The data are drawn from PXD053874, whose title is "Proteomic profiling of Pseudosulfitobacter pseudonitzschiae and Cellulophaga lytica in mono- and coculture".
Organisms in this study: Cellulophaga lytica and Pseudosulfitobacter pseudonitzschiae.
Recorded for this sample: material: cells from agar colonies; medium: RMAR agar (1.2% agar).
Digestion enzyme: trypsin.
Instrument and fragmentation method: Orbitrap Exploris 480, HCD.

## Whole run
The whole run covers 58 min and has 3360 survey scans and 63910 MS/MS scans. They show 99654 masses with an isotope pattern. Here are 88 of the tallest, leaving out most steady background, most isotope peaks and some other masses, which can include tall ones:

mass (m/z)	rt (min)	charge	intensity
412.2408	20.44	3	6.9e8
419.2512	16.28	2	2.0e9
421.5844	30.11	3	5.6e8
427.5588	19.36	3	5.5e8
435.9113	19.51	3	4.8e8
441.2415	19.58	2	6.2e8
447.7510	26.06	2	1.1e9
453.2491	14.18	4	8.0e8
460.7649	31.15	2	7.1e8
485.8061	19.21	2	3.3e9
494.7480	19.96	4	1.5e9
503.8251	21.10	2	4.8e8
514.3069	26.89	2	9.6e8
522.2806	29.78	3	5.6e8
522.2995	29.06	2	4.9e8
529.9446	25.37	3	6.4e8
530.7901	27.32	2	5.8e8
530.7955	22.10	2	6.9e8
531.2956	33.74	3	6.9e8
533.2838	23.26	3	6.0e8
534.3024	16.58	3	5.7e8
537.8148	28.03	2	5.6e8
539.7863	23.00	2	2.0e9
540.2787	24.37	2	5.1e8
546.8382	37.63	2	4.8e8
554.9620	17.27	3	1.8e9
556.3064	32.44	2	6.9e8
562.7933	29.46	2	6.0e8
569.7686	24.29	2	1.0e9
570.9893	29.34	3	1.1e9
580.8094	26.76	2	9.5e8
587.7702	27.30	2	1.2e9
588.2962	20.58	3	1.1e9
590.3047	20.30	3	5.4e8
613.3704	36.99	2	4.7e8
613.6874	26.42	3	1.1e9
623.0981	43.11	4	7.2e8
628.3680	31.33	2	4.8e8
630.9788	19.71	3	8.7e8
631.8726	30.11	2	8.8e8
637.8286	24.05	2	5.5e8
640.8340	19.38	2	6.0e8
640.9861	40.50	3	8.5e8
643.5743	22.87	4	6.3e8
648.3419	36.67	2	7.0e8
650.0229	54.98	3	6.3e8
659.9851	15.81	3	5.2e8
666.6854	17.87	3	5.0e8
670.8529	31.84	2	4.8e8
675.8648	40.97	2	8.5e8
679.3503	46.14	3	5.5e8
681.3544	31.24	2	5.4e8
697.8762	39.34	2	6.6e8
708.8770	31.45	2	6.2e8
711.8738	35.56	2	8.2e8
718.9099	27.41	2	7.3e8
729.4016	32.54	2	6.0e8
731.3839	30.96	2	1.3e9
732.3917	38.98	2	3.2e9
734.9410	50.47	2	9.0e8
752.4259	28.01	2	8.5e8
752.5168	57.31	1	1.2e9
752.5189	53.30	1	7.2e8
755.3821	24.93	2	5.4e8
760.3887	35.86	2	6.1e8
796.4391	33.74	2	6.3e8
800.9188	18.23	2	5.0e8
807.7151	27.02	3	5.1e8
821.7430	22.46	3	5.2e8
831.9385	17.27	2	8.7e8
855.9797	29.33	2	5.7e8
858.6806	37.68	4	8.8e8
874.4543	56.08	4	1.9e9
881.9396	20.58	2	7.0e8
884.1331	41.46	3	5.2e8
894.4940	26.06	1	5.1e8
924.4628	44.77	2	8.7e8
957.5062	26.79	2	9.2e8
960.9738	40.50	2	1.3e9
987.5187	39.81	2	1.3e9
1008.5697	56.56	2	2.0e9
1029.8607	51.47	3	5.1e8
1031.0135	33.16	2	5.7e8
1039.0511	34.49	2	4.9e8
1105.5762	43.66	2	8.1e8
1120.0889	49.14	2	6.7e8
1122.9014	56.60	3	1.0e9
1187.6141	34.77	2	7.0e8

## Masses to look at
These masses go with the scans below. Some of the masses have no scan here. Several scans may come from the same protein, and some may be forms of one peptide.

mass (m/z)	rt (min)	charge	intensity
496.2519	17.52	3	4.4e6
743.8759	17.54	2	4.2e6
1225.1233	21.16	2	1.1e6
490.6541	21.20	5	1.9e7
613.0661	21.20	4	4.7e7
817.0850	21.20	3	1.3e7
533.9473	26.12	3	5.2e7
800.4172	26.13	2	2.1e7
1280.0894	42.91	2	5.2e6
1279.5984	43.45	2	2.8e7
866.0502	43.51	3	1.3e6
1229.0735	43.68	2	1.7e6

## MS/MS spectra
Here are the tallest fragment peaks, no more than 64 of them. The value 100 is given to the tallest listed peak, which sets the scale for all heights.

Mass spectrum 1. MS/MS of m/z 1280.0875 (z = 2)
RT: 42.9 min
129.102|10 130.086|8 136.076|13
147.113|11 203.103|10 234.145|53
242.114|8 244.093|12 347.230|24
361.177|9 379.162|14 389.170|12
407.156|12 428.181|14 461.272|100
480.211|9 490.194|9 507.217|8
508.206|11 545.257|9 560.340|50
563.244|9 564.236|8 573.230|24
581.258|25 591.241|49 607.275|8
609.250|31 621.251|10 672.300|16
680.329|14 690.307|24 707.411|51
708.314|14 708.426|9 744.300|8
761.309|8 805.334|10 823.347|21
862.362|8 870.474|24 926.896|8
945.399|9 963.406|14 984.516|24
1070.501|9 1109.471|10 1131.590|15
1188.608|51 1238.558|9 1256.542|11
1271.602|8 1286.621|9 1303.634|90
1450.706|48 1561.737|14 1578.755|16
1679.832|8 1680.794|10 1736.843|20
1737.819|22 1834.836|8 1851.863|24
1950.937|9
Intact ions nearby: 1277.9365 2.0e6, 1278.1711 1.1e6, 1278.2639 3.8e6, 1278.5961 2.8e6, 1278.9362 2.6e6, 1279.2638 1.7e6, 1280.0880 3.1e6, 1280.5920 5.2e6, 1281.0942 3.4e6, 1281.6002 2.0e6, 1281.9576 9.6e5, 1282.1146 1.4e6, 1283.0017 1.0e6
Identified fragments:
mz,ion
147.113,y1 +K
234.145,y2 +S
347.230,y3 +I
461.272,y4 +N
560.340,y5 +V
707.411,y6 +F
870.474,y7 +Y
984.516,y8 +N
1131.590,y9 +F
1188.608,y10 +G
1303.634,y11 +N[Deamidated]
1450.706,y12 +F
1578.755,y13 +Q
1679.832,y14 +T
1736.843,y15 +G
1851.863,y16 +D
1950.937,y17 +V
203.103,b2 +TT
389.170,b4 +GE
609.250,b6 +GY
708.314,b7 +V
823.347,b8 +D
1109.471,b11 +GTQ
1256.542,b12 +F
129.102,y1-H2O
130.086,y1-NH3
1286.621,y11-NH3
1561.737,y13-NH3
1834.836,y16-NH3
242.114,b3-H2O
428.181,b5-H2O
591.241,b6-H2O
690.307,b7-H2O
805.334,b8-H2O
862.362,b9-H2O
963.406,b10-H2O
581.258,a6
680.329,a7
244.093,internal GEG
407.156,internal GEGY
136.076,Y immonium
Best hit: TTGEGYVDGTQFN[Deamidated]GFNYFVNISK (near certain, 99%)
From: TonB-dependent receptor plug (Celly_1082, F0REV6)

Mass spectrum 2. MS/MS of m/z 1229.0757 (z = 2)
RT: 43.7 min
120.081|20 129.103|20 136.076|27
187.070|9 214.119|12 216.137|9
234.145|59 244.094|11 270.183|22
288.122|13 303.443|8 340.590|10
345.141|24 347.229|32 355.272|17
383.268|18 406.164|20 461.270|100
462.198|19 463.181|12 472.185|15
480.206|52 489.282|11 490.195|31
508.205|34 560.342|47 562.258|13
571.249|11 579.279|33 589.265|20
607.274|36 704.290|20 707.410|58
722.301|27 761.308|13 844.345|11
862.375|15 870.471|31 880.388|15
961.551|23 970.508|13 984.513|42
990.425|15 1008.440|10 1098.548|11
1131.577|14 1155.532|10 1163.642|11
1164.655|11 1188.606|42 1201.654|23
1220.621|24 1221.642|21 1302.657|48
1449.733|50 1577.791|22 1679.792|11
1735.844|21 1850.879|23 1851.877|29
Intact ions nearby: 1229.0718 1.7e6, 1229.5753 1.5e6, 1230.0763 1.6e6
Relative to scan 1, this peptide measures about 102.02 Da lighter. Shared peaks include that scan's y3, y4, y5, y6, y7, y8, y9 and y10. Moved by the same mass: scan 1's y14 to 1577.791 (y13 here).
Identified fragments:
mz,ion
234.145,y2 +SK
347.229,y3 +I
461.270,y4 +N
560.342,y5 +V
707.410,y6 +F
870.471,y7 +Y
984.513,y8 +N
1131.577,y9 +F
1188.606,y10 +G
1302.657,y11 +N
1449.733,y12 +F
1577.791,y13 +Q
1735.844,y15 +GT
1850.879,y16 +D
288.122,b3 +TGE
345.141,b4 +G
508.205,b5 +Y
607.274,b6 +V
722.301,b7 +D
1008.440,b10 +GTQ
129.103,y1-H2O
216.137,y2-H2O
490.195,b5-H2O
589.265,b6-H2O
704.290,b7-H2O
761.308,b8-H2O
990.425,b10-H2O
480.206,a5
579.279,a6
187.070,internal GE
214.119,internal VN
244.094,internal GEG
120.081,F immonium
136.076,Y immonium
1851.877,y16 iso1
Best hit: TGEGYVDGTQFNGFNYFVNISK (near certain, 99%)
From: TonB-dependent receptor plug (Celly_1082, F0REV6)

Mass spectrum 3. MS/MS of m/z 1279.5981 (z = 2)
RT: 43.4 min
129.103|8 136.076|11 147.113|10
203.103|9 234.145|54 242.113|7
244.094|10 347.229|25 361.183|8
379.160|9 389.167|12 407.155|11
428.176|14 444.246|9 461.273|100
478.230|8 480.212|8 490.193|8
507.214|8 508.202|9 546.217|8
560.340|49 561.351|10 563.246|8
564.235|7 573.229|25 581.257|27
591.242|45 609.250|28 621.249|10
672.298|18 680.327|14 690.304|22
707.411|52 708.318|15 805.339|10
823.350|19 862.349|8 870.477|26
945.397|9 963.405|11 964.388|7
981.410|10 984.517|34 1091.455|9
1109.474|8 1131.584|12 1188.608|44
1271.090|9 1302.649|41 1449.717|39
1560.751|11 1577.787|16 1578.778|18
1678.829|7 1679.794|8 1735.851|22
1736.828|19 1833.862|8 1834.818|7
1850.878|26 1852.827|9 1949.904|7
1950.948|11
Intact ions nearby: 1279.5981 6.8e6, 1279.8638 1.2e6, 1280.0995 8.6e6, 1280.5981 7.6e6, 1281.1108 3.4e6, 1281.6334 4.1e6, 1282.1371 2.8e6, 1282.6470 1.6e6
Against scan 1, the neutral mass is about 0.98 Da lighter. Recurring here: that scan's y3, y4, y5, y6, y7, y8, y9 and y10. Moved by the same mass: that scan's y11 to 1302.649, y12 to 1449.717, y13 to 1577.787, y14 to 1678.829, y15 to 1735.851.
Identified fragments:
mz,ion
147.113,y1 +K
234.145,y2 +S
347.229,y3 +I
461.273,y4 +N
560.340,y5 +V
707.411,y6 +F
870.477,y7 +Y
984.517,y8 +N
1131.584,y9 +F
1188.608,y10 +G
1302.649,y11 +N
1449.717,y12 +F
1577.787,y13 +Q
1678.829,y14 +T
1735.851,y15 +G
1850.878,y16 +D
203.103,b2 +TT
389.167,b4 +GE
609.250,b6 +GY
708.318,b7 +V
823.350,b8 +D
981.410,b10 +GT
1109.474,b11 +Q
129.103,y1-H2O
444.246,y4-NH3
1560.751,y13-NH3
1833.862,y16-NH3
242.113,b3-H2O
428.176,b5-H2O
591.242,b6-H2O
690.304,b7-H2O
805.339,b8-H2O
963.405,b10-H2O
581.257,a6
680.327,a7
1271.090,p-NH3²⁺
244.094,internal GEG
407.155,internal GEGY
136.076,Y immonium
1578.778,y13 iso1
Best hit: TTGEGYVDGTQFNGFNYFVNISK (near certain, 99%)
From: TonB-dependent receptor plug (Celly_1082, F0REV6)

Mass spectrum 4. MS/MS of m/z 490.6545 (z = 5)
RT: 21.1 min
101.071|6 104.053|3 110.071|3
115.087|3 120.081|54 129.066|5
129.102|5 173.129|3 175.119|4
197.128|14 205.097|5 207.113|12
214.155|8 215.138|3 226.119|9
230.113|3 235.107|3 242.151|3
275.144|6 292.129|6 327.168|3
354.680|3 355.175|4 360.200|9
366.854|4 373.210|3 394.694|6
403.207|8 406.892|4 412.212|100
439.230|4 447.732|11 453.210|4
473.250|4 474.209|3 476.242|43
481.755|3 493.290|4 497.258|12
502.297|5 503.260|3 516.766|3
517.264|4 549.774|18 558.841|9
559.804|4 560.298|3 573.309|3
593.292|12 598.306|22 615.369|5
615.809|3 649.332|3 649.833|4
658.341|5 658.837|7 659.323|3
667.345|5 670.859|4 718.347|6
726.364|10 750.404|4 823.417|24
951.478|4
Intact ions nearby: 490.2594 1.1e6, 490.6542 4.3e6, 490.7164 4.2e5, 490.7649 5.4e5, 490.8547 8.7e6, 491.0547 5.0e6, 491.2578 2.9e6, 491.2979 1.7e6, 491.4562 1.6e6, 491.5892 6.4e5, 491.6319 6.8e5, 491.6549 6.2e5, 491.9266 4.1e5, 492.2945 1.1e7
Identified fragments:
mz,ion
175.119,y1 +R
360.200,y3 +GQ
497.258,y4 +H
598.306,y5 +T
726.364,y6 +Q
823.417,y7 +P
412.212,y7²⁺
275.144,y7³⁺
447.732,y8²⁺ +A
951.478,y9 +G
476.242,y9²⁺
549.774,y10²⁺ +F
366.854,y10³⁺
593.292,y11²⁺ +S
242.151,b2 +QI
354.680,y6-H2O²⁺
355.175,y6-NH3²⁺
403.207,y7-H2O²⁺
453.210,b4-H2O
473.250,b8-H2O²⁺
516.766,b9-H2O²⁺
573.309,b10-H2O²⁺
667.345,b12-H2O²⁺
101.071,a1
214.155,a2
129.066,internal GA
197.128,internal LT-H2O
205.097,internal FG
207.113,internal SF-CO
215.138,internal LT
226.119,internal PQ
230.113,internal QT
235.107,internal SF
292.129,internal SFG
327.168,internal PQT
493.290,internal NHKL
110.071,H immonium
120.081,F immonium
517.264,b9-H2O²⁺ iso1
Best hit: QINDNHKLSLTSFGAPQTHGQR (near certain, 99%)
From: TonB-dependent receptor plug (Celly_1082, F0REV6)

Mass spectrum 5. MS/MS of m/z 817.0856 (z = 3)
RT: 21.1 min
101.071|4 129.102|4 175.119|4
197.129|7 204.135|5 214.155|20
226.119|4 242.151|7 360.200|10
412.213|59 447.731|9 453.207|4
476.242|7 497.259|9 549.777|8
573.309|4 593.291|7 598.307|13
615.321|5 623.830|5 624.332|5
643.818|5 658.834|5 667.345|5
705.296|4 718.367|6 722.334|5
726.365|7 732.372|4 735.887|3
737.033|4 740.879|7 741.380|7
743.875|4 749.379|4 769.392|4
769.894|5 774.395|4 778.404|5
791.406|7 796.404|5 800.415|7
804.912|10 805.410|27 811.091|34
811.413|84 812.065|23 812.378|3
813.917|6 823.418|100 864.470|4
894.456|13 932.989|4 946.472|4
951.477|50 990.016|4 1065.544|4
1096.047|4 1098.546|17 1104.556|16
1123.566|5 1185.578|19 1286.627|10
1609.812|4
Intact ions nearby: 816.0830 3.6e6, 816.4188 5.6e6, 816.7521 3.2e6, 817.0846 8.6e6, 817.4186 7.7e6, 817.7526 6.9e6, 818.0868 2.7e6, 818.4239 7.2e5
The same neutral mass as scan 4, in a different charge state and at about the same time. The peaks in common include that scan's y6, y7, y7²⁺, y8²⁺, y9, y9²⁺, y10²⁺ and y11²⁺.
Identified fragments:
mz,ion
175.119,y1 +R
360.200,y3 +GQ
497.259,y4 +H
598.307,y5 +T
726.365,y6 +Q
823.418,y7 +P
412.213,y7²⁺
894.456,y8 +A
447.731,y8²⁺
951.477,y9 +G
476.242,y9²⁺
1098.546,y10 +F
549.777,y10²⁺
1185.578,y11 +S
593.291,y11²⁺
1286.627,y12 +T
643.818,y12²⁺
743.875,y14²⁺ +SL
800.415,y15²⁺ +L
864.470,y16²⁺ +K
932.989,y17²⁺ +H
990.016,y18²⁺ +N
1104.556,y20²⁺ +ND
774.395,y21³⁺ +I
242.151,b2 +QI
778.404,b14²⁺
813.917,b15²⁺ +A
805.410,y7-H2O
791.406,y15-H2O²⁺
1096.047,y20-NH3²⁺
453.207,b4-H2O
705.296,b6-NH3
946.472,b8-NH3
573.309,b10-H2O²⁺
623.830,b11-H2O²⁺
667.345,b12-H2O²⁺
740.879,b13-H2O²⁺
741.380,b13-NH3²⁺
769.392,b14-H2O²⁺
1609.812,b15-NH3
804.912,b15-H2O²⁺
101.071,a1
214.155,a2
811.413,p-NH3³⁺
226.119,internal PQ
624.332,b11-H2O²⁺ iso1
769.894,b14-H2O²⁺ iso1
Best hit: QINDNHKLSLTSFGAPQTHGQR (near certain, 99%)
From: TonB-dependent receptor plug (Celly_1082, F0REV6)

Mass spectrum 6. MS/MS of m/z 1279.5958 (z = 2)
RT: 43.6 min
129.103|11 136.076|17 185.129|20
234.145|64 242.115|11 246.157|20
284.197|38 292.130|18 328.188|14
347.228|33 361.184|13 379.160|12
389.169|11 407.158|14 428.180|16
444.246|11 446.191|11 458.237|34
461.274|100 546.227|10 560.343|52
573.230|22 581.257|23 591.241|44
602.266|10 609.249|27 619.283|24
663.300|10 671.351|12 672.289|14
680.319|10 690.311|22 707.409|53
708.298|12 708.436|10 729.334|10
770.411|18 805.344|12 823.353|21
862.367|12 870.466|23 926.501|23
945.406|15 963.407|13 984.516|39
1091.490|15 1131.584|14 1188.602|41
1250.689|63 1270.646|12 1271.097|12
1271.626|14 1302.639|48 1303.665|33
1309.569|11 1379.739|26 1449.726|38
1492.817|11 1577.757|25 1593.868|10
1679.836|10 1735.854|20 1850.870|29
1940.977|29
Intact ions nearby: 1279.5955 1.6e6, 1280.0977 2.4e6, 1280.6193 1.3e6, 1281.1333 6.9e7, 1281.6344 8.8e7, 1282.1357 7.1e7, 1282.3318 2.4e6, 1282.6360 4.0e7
Same precursor as scan 3 and at about the same time. Shared peaks include scan 3's y8, y9, y10, y11, y12, y13, y15 and y16.
Identified fragments:
mz,ion
234.145,y2 +SK
347.228,y3 +I
461.274,y4 +N
560.343,y5 +V
707.409,y6 +F
870.466,y7 +Y
984.516,y8 +N
1131.584,y9 +F
1188.602,y10 +G
1302.639,y11 +N
1449.726,y12 +F
1577.757,y13 +Q
1735.854,y15 +GT
1850.870,y16 +D
389.169,b4
446.191,b5 +G
609.249,b6 +Y
823.353,b8 +VD
129.103,y1-H2O
444.246,y4-NH3
242.115,b3-H2O
428.180,b5-H2O
591.241,b6-H2O
690.311,b7-H2O
805.344,b8-H2O
862.367,b9-H2O
963.407,b10-H2O
581.257,a6
1271.097,p-NH3²⁺
407.158,internal GEGY
136.076,Y immonium
Best hit: TTGEGYVDGTQFNGFNYFVNISK (near certain, 99%)
From: TonB-dependent receptor plug (Celly_1082, F0REV6)

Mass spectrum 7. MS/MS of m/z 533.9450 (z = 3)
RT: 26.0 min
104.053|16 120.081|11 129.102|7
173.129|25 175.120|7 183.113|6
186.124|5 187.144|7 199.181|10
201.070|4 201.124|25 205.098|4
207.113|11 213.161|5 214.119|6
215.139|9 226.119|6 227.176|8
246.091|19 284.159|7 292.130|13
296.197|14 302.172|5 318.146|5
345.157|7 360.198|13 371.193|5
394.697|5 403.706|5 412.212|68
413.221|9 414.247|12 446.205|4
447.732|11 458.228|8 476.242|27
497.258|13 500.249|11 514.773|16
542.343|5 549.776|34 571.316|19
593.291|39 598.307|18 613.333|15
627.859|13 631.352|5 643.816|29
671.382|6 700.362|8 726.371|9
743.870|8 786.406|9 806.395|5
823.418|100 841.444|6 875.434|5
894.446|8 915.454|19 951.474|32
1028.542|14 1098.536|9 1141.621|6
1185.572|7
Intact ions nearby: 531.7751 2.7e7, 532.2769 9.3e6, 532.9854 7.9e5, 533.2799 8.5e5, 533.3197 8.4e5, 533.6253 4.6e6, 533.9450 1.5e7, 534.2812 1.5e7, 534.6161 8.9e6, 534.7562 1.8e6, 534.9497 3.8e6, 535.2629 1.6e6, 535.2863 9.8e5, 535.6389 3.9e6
Relative to scan 5, this peptide measures about 849.42 Da lighter. Recurring here: that scan's y9, y9²⁺, y10, y10²⁺, y11, y11²⁺, y12²⁺ and y14²⁺.
Identified fragments:
mz,ion
175.120,y1 +R
360.198,y3 +GQ
497.258,y4 +H
598.307,y5 +T
726.371,y6 +Q
823.418,y7 +P
412.212,y7²⁺
894.446,y8 +A
447.732,y8²⁺
951.474,y9 +G
476.242,y9²⁺
1098.536,y10 +F
549.776,y10²⁺
1185.572,y11 +S
593.291,y11²⁺
643.816,y12²⁺ +T
700.362,y13²⁺ +L
743.870,y14²⁺ +S
201.124,b2 +LS
806.395,y7-NH3
183.113,b2-H2O
296.197,b3-H2O
631.352,b6-H2O
173.129,a2
187.144,internal LT-CO
205.098,internal FG
215.139,internal LT
226.119,internal PQ
284.159,internal SLT-H2O
292.130,internal SFG
302.172,internal SLT
120.081,F immonium
Best hit: LSLTSFGAPQTHGQR (near certain, 99%)
From: TonB-dependent receptor plug (Celly_1082, F0REV6)

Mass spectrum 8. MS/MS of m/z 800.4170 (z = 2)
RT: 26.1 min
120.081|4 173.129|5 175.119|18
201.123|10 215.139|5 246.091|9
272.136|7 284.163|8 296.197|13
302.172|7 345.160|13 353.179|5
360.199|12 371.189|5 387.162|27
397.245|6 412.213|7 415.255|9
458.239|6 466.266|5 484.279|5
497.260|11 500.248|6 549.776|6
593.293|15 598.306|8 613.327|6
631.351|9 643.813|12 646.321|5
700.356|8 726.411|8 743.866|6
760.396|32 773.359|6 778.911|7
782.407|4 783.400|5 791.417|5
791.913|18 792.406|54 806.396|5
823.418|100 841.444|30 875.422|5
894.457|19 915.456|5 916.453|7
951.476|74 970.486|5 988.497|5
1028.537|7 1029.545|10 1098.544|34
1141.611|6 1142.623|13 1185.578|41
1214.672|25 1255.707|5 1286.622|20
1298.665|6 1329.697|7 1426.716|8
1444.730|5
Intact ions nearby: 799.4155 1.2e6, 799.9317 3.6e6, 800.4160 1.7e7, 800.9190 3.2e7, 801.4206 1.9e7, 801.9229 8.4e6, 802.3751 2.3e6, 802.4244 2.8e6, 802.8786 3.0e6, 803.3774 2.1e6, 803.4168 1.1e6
Same neutral mass as scan 7, at another charge and at about the same time. The peaks in common include scan 7's y8, y9, y10, y10²⁺, y11, y11²⁺, y12²⁺ and y13²⁺.
Identified fragments:
mz,ion
175.119,y1 +R
360.199,y3 +GQ
497.260,y4 +H
598.306,y5 +T
823.418,y7 +PQ
412.213,y7²⁺
894.457,y8 +A
951.476,y9 +G
1098.544,y10 +F
549.776,y10²⁺
1185.578,y11 +S
593.293,y11²⁺
1286.622,y12 +T
643.813,y12²⁺
700.356,y13²⁺ +L
201.123,b2 +LS
415.255,b4 +LT
806.396,y7-NH3
296.197,b3-H2O
397.245,b4-H2O
484.279,b5-H2O
631.351,b6-H2O
173.129,a2
791.417,p-H2O²⁺
215.139,internal LT
284.163,internal SLT-H2O
302.172,internal SLT
120.081,F immonium
Best hit: LSLTSFGAPQTHGQR (near certain, 99%)
From: TonB-dependent receptor plug (Celly_1082, F0REV6)

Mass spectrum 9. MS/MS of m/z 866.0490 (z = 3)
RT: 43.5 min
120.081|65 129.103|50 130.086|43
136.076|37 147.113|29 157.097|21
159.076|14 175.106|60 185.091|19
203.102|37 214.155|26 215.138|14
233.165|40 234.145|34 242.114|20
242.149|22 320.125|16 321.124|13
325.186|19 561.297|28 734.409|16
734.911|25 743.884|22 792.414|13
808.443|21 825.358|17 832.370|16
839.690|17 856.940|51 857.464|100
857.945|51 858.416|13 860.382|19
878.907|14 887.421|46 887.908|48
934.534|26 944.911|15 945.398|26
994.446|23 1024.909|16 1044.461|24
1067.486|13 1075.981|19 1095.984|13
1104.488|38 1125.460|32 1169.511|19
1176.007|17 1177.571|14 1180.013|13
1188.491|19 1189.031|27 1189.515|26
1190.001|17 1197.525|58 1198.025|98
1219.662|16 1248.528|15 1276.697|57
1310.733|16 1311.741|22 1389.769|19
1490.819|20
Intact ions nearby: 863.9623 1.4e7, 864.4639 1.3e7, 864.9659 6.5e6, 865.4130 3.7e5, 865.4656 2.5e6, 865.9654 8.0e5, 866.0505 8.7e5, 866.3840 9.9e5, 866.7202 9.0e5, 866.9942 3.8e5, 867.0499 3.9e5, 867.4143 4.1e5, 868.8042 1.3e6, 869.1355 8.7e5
Identified fragments:
mz,ion
147.113,y1 +K
234.145,y2 +S
944.911,y16²⁺
994.446,y17²⁺ +V
1075.981,y18²⁺ +Y
1104.488,y19²⁺ +G
1197.525,y21²⁺ +GE
832.370,y22³⁺ +T
203.102,b2 +TT
129.103,y1-H2O
130.086,y1-NH3
1095.984,y19-NH3²⁺
185.091,b2-H2O
242.114,b3-H2O
175.106,a2
120.081,F immonium
136.076,Y immonium
1198.025,y21²⁺ iso1
Best hit: TTGEGYVDGTQFNGFNYFVNISK, carrying a calcium ion in place of two protons (+37.947 Da) at an undetermined site (toss-up, 40%)
From: TonB-dependent receptor plug (Celly_1082, F0REV6), if the peptide is right

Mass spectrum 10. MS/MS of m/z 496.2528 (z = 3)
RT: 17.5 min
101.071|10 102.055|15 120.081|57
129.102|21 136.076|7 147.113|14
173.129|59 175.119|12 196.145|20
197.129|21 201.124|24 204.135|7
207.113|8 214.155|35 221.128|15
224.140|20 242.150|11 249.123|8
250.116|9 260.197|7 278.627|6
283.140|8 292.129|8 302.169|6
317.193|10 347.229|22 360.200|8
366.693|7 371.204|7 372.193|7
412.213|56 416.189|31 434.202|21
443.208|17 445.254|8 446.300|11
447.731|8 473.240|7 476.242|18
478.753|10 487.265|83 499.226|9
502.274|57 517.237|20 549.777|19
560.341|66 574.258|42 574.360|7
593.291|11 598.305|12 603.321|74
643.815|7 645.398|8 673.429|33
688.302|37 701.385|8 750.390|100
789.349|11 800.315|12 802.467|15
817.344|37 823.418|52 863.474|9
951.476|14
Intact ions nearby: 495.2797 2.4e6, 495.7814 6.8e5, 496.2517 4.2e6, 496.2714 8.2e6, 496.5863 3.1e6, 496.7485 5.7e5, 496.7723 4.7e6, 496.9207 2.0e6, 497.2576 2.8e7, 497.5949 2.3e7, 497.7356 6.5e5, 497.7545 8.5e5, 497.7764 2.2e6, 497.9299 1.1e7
Compared with scan 7, the neutral mass is about 113.08 Da lighter. Shared peaks include that scan's y5, y7, y7²⁺, y8²⁺, y9, y9²⁺, y10²⁺ and y12²⁺.
Identified fragments:
mz,ion
175.119,y1 +R
360.200,y3 +GQ
598.305,y5 +TH
823.418,y7 +PQ
412.213,y7²⁺
447.731,y8²⁺ +A
951.476,y9 +G
476.242,y9²⁺
549.777,y10²⁺ +F
643.815,y12²⁺ +TS
201.124,b2 +SL
302.169,b3 +T
593.291,b6 +SFG
173.129,a2
292.129,internal SFG
101.071,Q immonium
120.081,F immonium
Best hit: SLTSFGAPQTHGQR (near certain, 99%)
From: TonB-dependent receptor plug (Celly_1082, F0REV6)

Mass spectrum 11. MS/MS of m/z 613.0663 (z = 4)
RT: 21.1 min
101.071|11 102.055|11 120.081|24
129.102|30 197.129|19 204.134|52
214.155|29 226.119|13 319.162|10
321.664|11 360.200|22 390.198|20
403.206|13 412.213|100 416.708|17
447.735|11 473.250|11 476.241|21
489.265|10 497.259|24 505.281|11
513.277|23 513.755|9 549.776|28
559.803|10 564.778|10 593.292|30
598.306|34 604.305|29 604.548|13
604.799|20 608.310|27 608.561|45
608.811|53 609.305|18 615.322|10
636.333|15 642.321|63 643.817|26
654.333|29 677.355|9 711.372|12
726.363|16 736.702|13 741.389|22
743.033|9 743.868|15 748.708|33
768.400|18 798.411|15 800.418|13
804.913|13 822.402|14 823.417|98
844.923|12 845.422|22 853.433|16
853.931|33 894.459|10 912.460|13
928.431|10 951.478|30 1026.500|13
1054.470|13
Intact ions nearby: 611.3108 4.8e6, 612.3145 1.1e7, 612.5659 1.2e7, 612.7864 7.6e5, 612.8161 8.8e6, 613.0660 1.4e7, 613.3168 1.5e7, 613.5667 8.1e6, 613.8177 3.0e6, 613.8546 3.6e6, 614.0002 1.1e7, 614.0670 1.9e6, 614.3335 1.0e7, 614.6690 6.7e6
The same neutral mass as scan 4, in a different charge state and at about the same time. The peaks in common include scan 4's y6, y7, y7²⁺, y8²⁺, y9, y9²⁺, y10²⁺ and y11²⁺.
Identified fragments:
mz,ion
360.200,y3 +GQR
497.259,y4 +H
598.306,y5 +T
726.363,y6 +Q
823.417,y7 +P
412.213,y7²⁺
894.459,y8 +A
447.735,y8²⁺
951.478,y9 +G
476.241,y9²⁺
549.776,y10²⁺ +F
593.292,y11²⁺ +S
643.817,y12²⁺ +T
743.868,y14²⁺ +SL
800.418,y15²⁺ +L
736.702,y20³⁺
403.206,y7-H2O²⁺
416.708,b7-H2O²⁺
473.250,b8-H2O²⁺
804.913,b15-H2O²⁺
853.433,b16-H2O²⁺
853.931,b16-NH3²⁺
101.071,a1
214.155,a2
608.561,p-H2O⁴⁺
608.811,p-NH3⁴⁺
226.119,internal PQ
120.081,F immonium
Best hit: QINDNHKLSLTSFGAPQTHGQR (near certain, 99%)
From: TonB-dependent receptor plug (Celly_1082, F0REV6)

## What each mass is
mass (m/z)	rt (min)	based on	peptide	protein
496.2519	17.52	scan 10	SLTSFGAPQTHGQR	TonB-dependent receptor plug (F0REV6)
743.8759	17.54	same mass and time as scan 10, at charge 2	SLTSFGAPQTHGQR	TonB-dependent receptor plug (F0REV6)
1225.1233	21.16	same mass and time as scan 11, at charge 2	QINDNHKLSLTSFGAPQTHGQR	TonB-dependent receptor plug (F0REV6)
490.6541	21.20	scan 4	QINDNHKLSLTSFGAPQTHGQR	TonB-dependent receptor plug (F0REV6)
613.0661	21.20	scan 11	QINDNHKLSLTSFGAPQTHGQR	TonB-dependent receptor plug (F0REV6)
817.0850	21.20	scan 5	QINDNHKLSLTSFGAPQTHGQR	TonB-dependent receptor plug (F0REV6)
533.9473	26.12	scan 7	LSLTSFGAPQTHGQR	TonB-dependent receptor plug (F0REV6)
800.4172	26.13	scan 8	LSLTSFGAPQTHGQR	TonB-dependent receptor plug (F0REV6)
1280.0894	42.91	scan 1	TTGEGYVDGTQFN[Deamidated]GFNYFVNISK	TonB-dependent receptor plug (F0REV6)
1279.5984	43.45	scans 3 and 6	TTGEGYVDGTQFNGFNYFVNISK	TonB-dependent receptor plug (F0REV6)
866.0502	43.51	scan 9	TTGEGYVDGTQFNGFNYFVNISK plus a calcium ion in place of two protons (+37.947 Da), site not determined (only a guess)	TonB-dependent receptor plug (F0REV6), if the peptide is right
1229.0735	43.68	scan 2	TGEGYVDGTQFNGFNYFVNISK	TonB-dependent receptor plug (F0REV6)

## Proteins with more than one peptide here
- Scans 1, 2, 3, 4, 5, 6, 7, 8, 10 and 11: 5 peptides of TonB-dependent receptor plug (Celly_1082, F0REV6). These scans cover residues 273-317 of its 843 residues. Scan 9 may belong here too.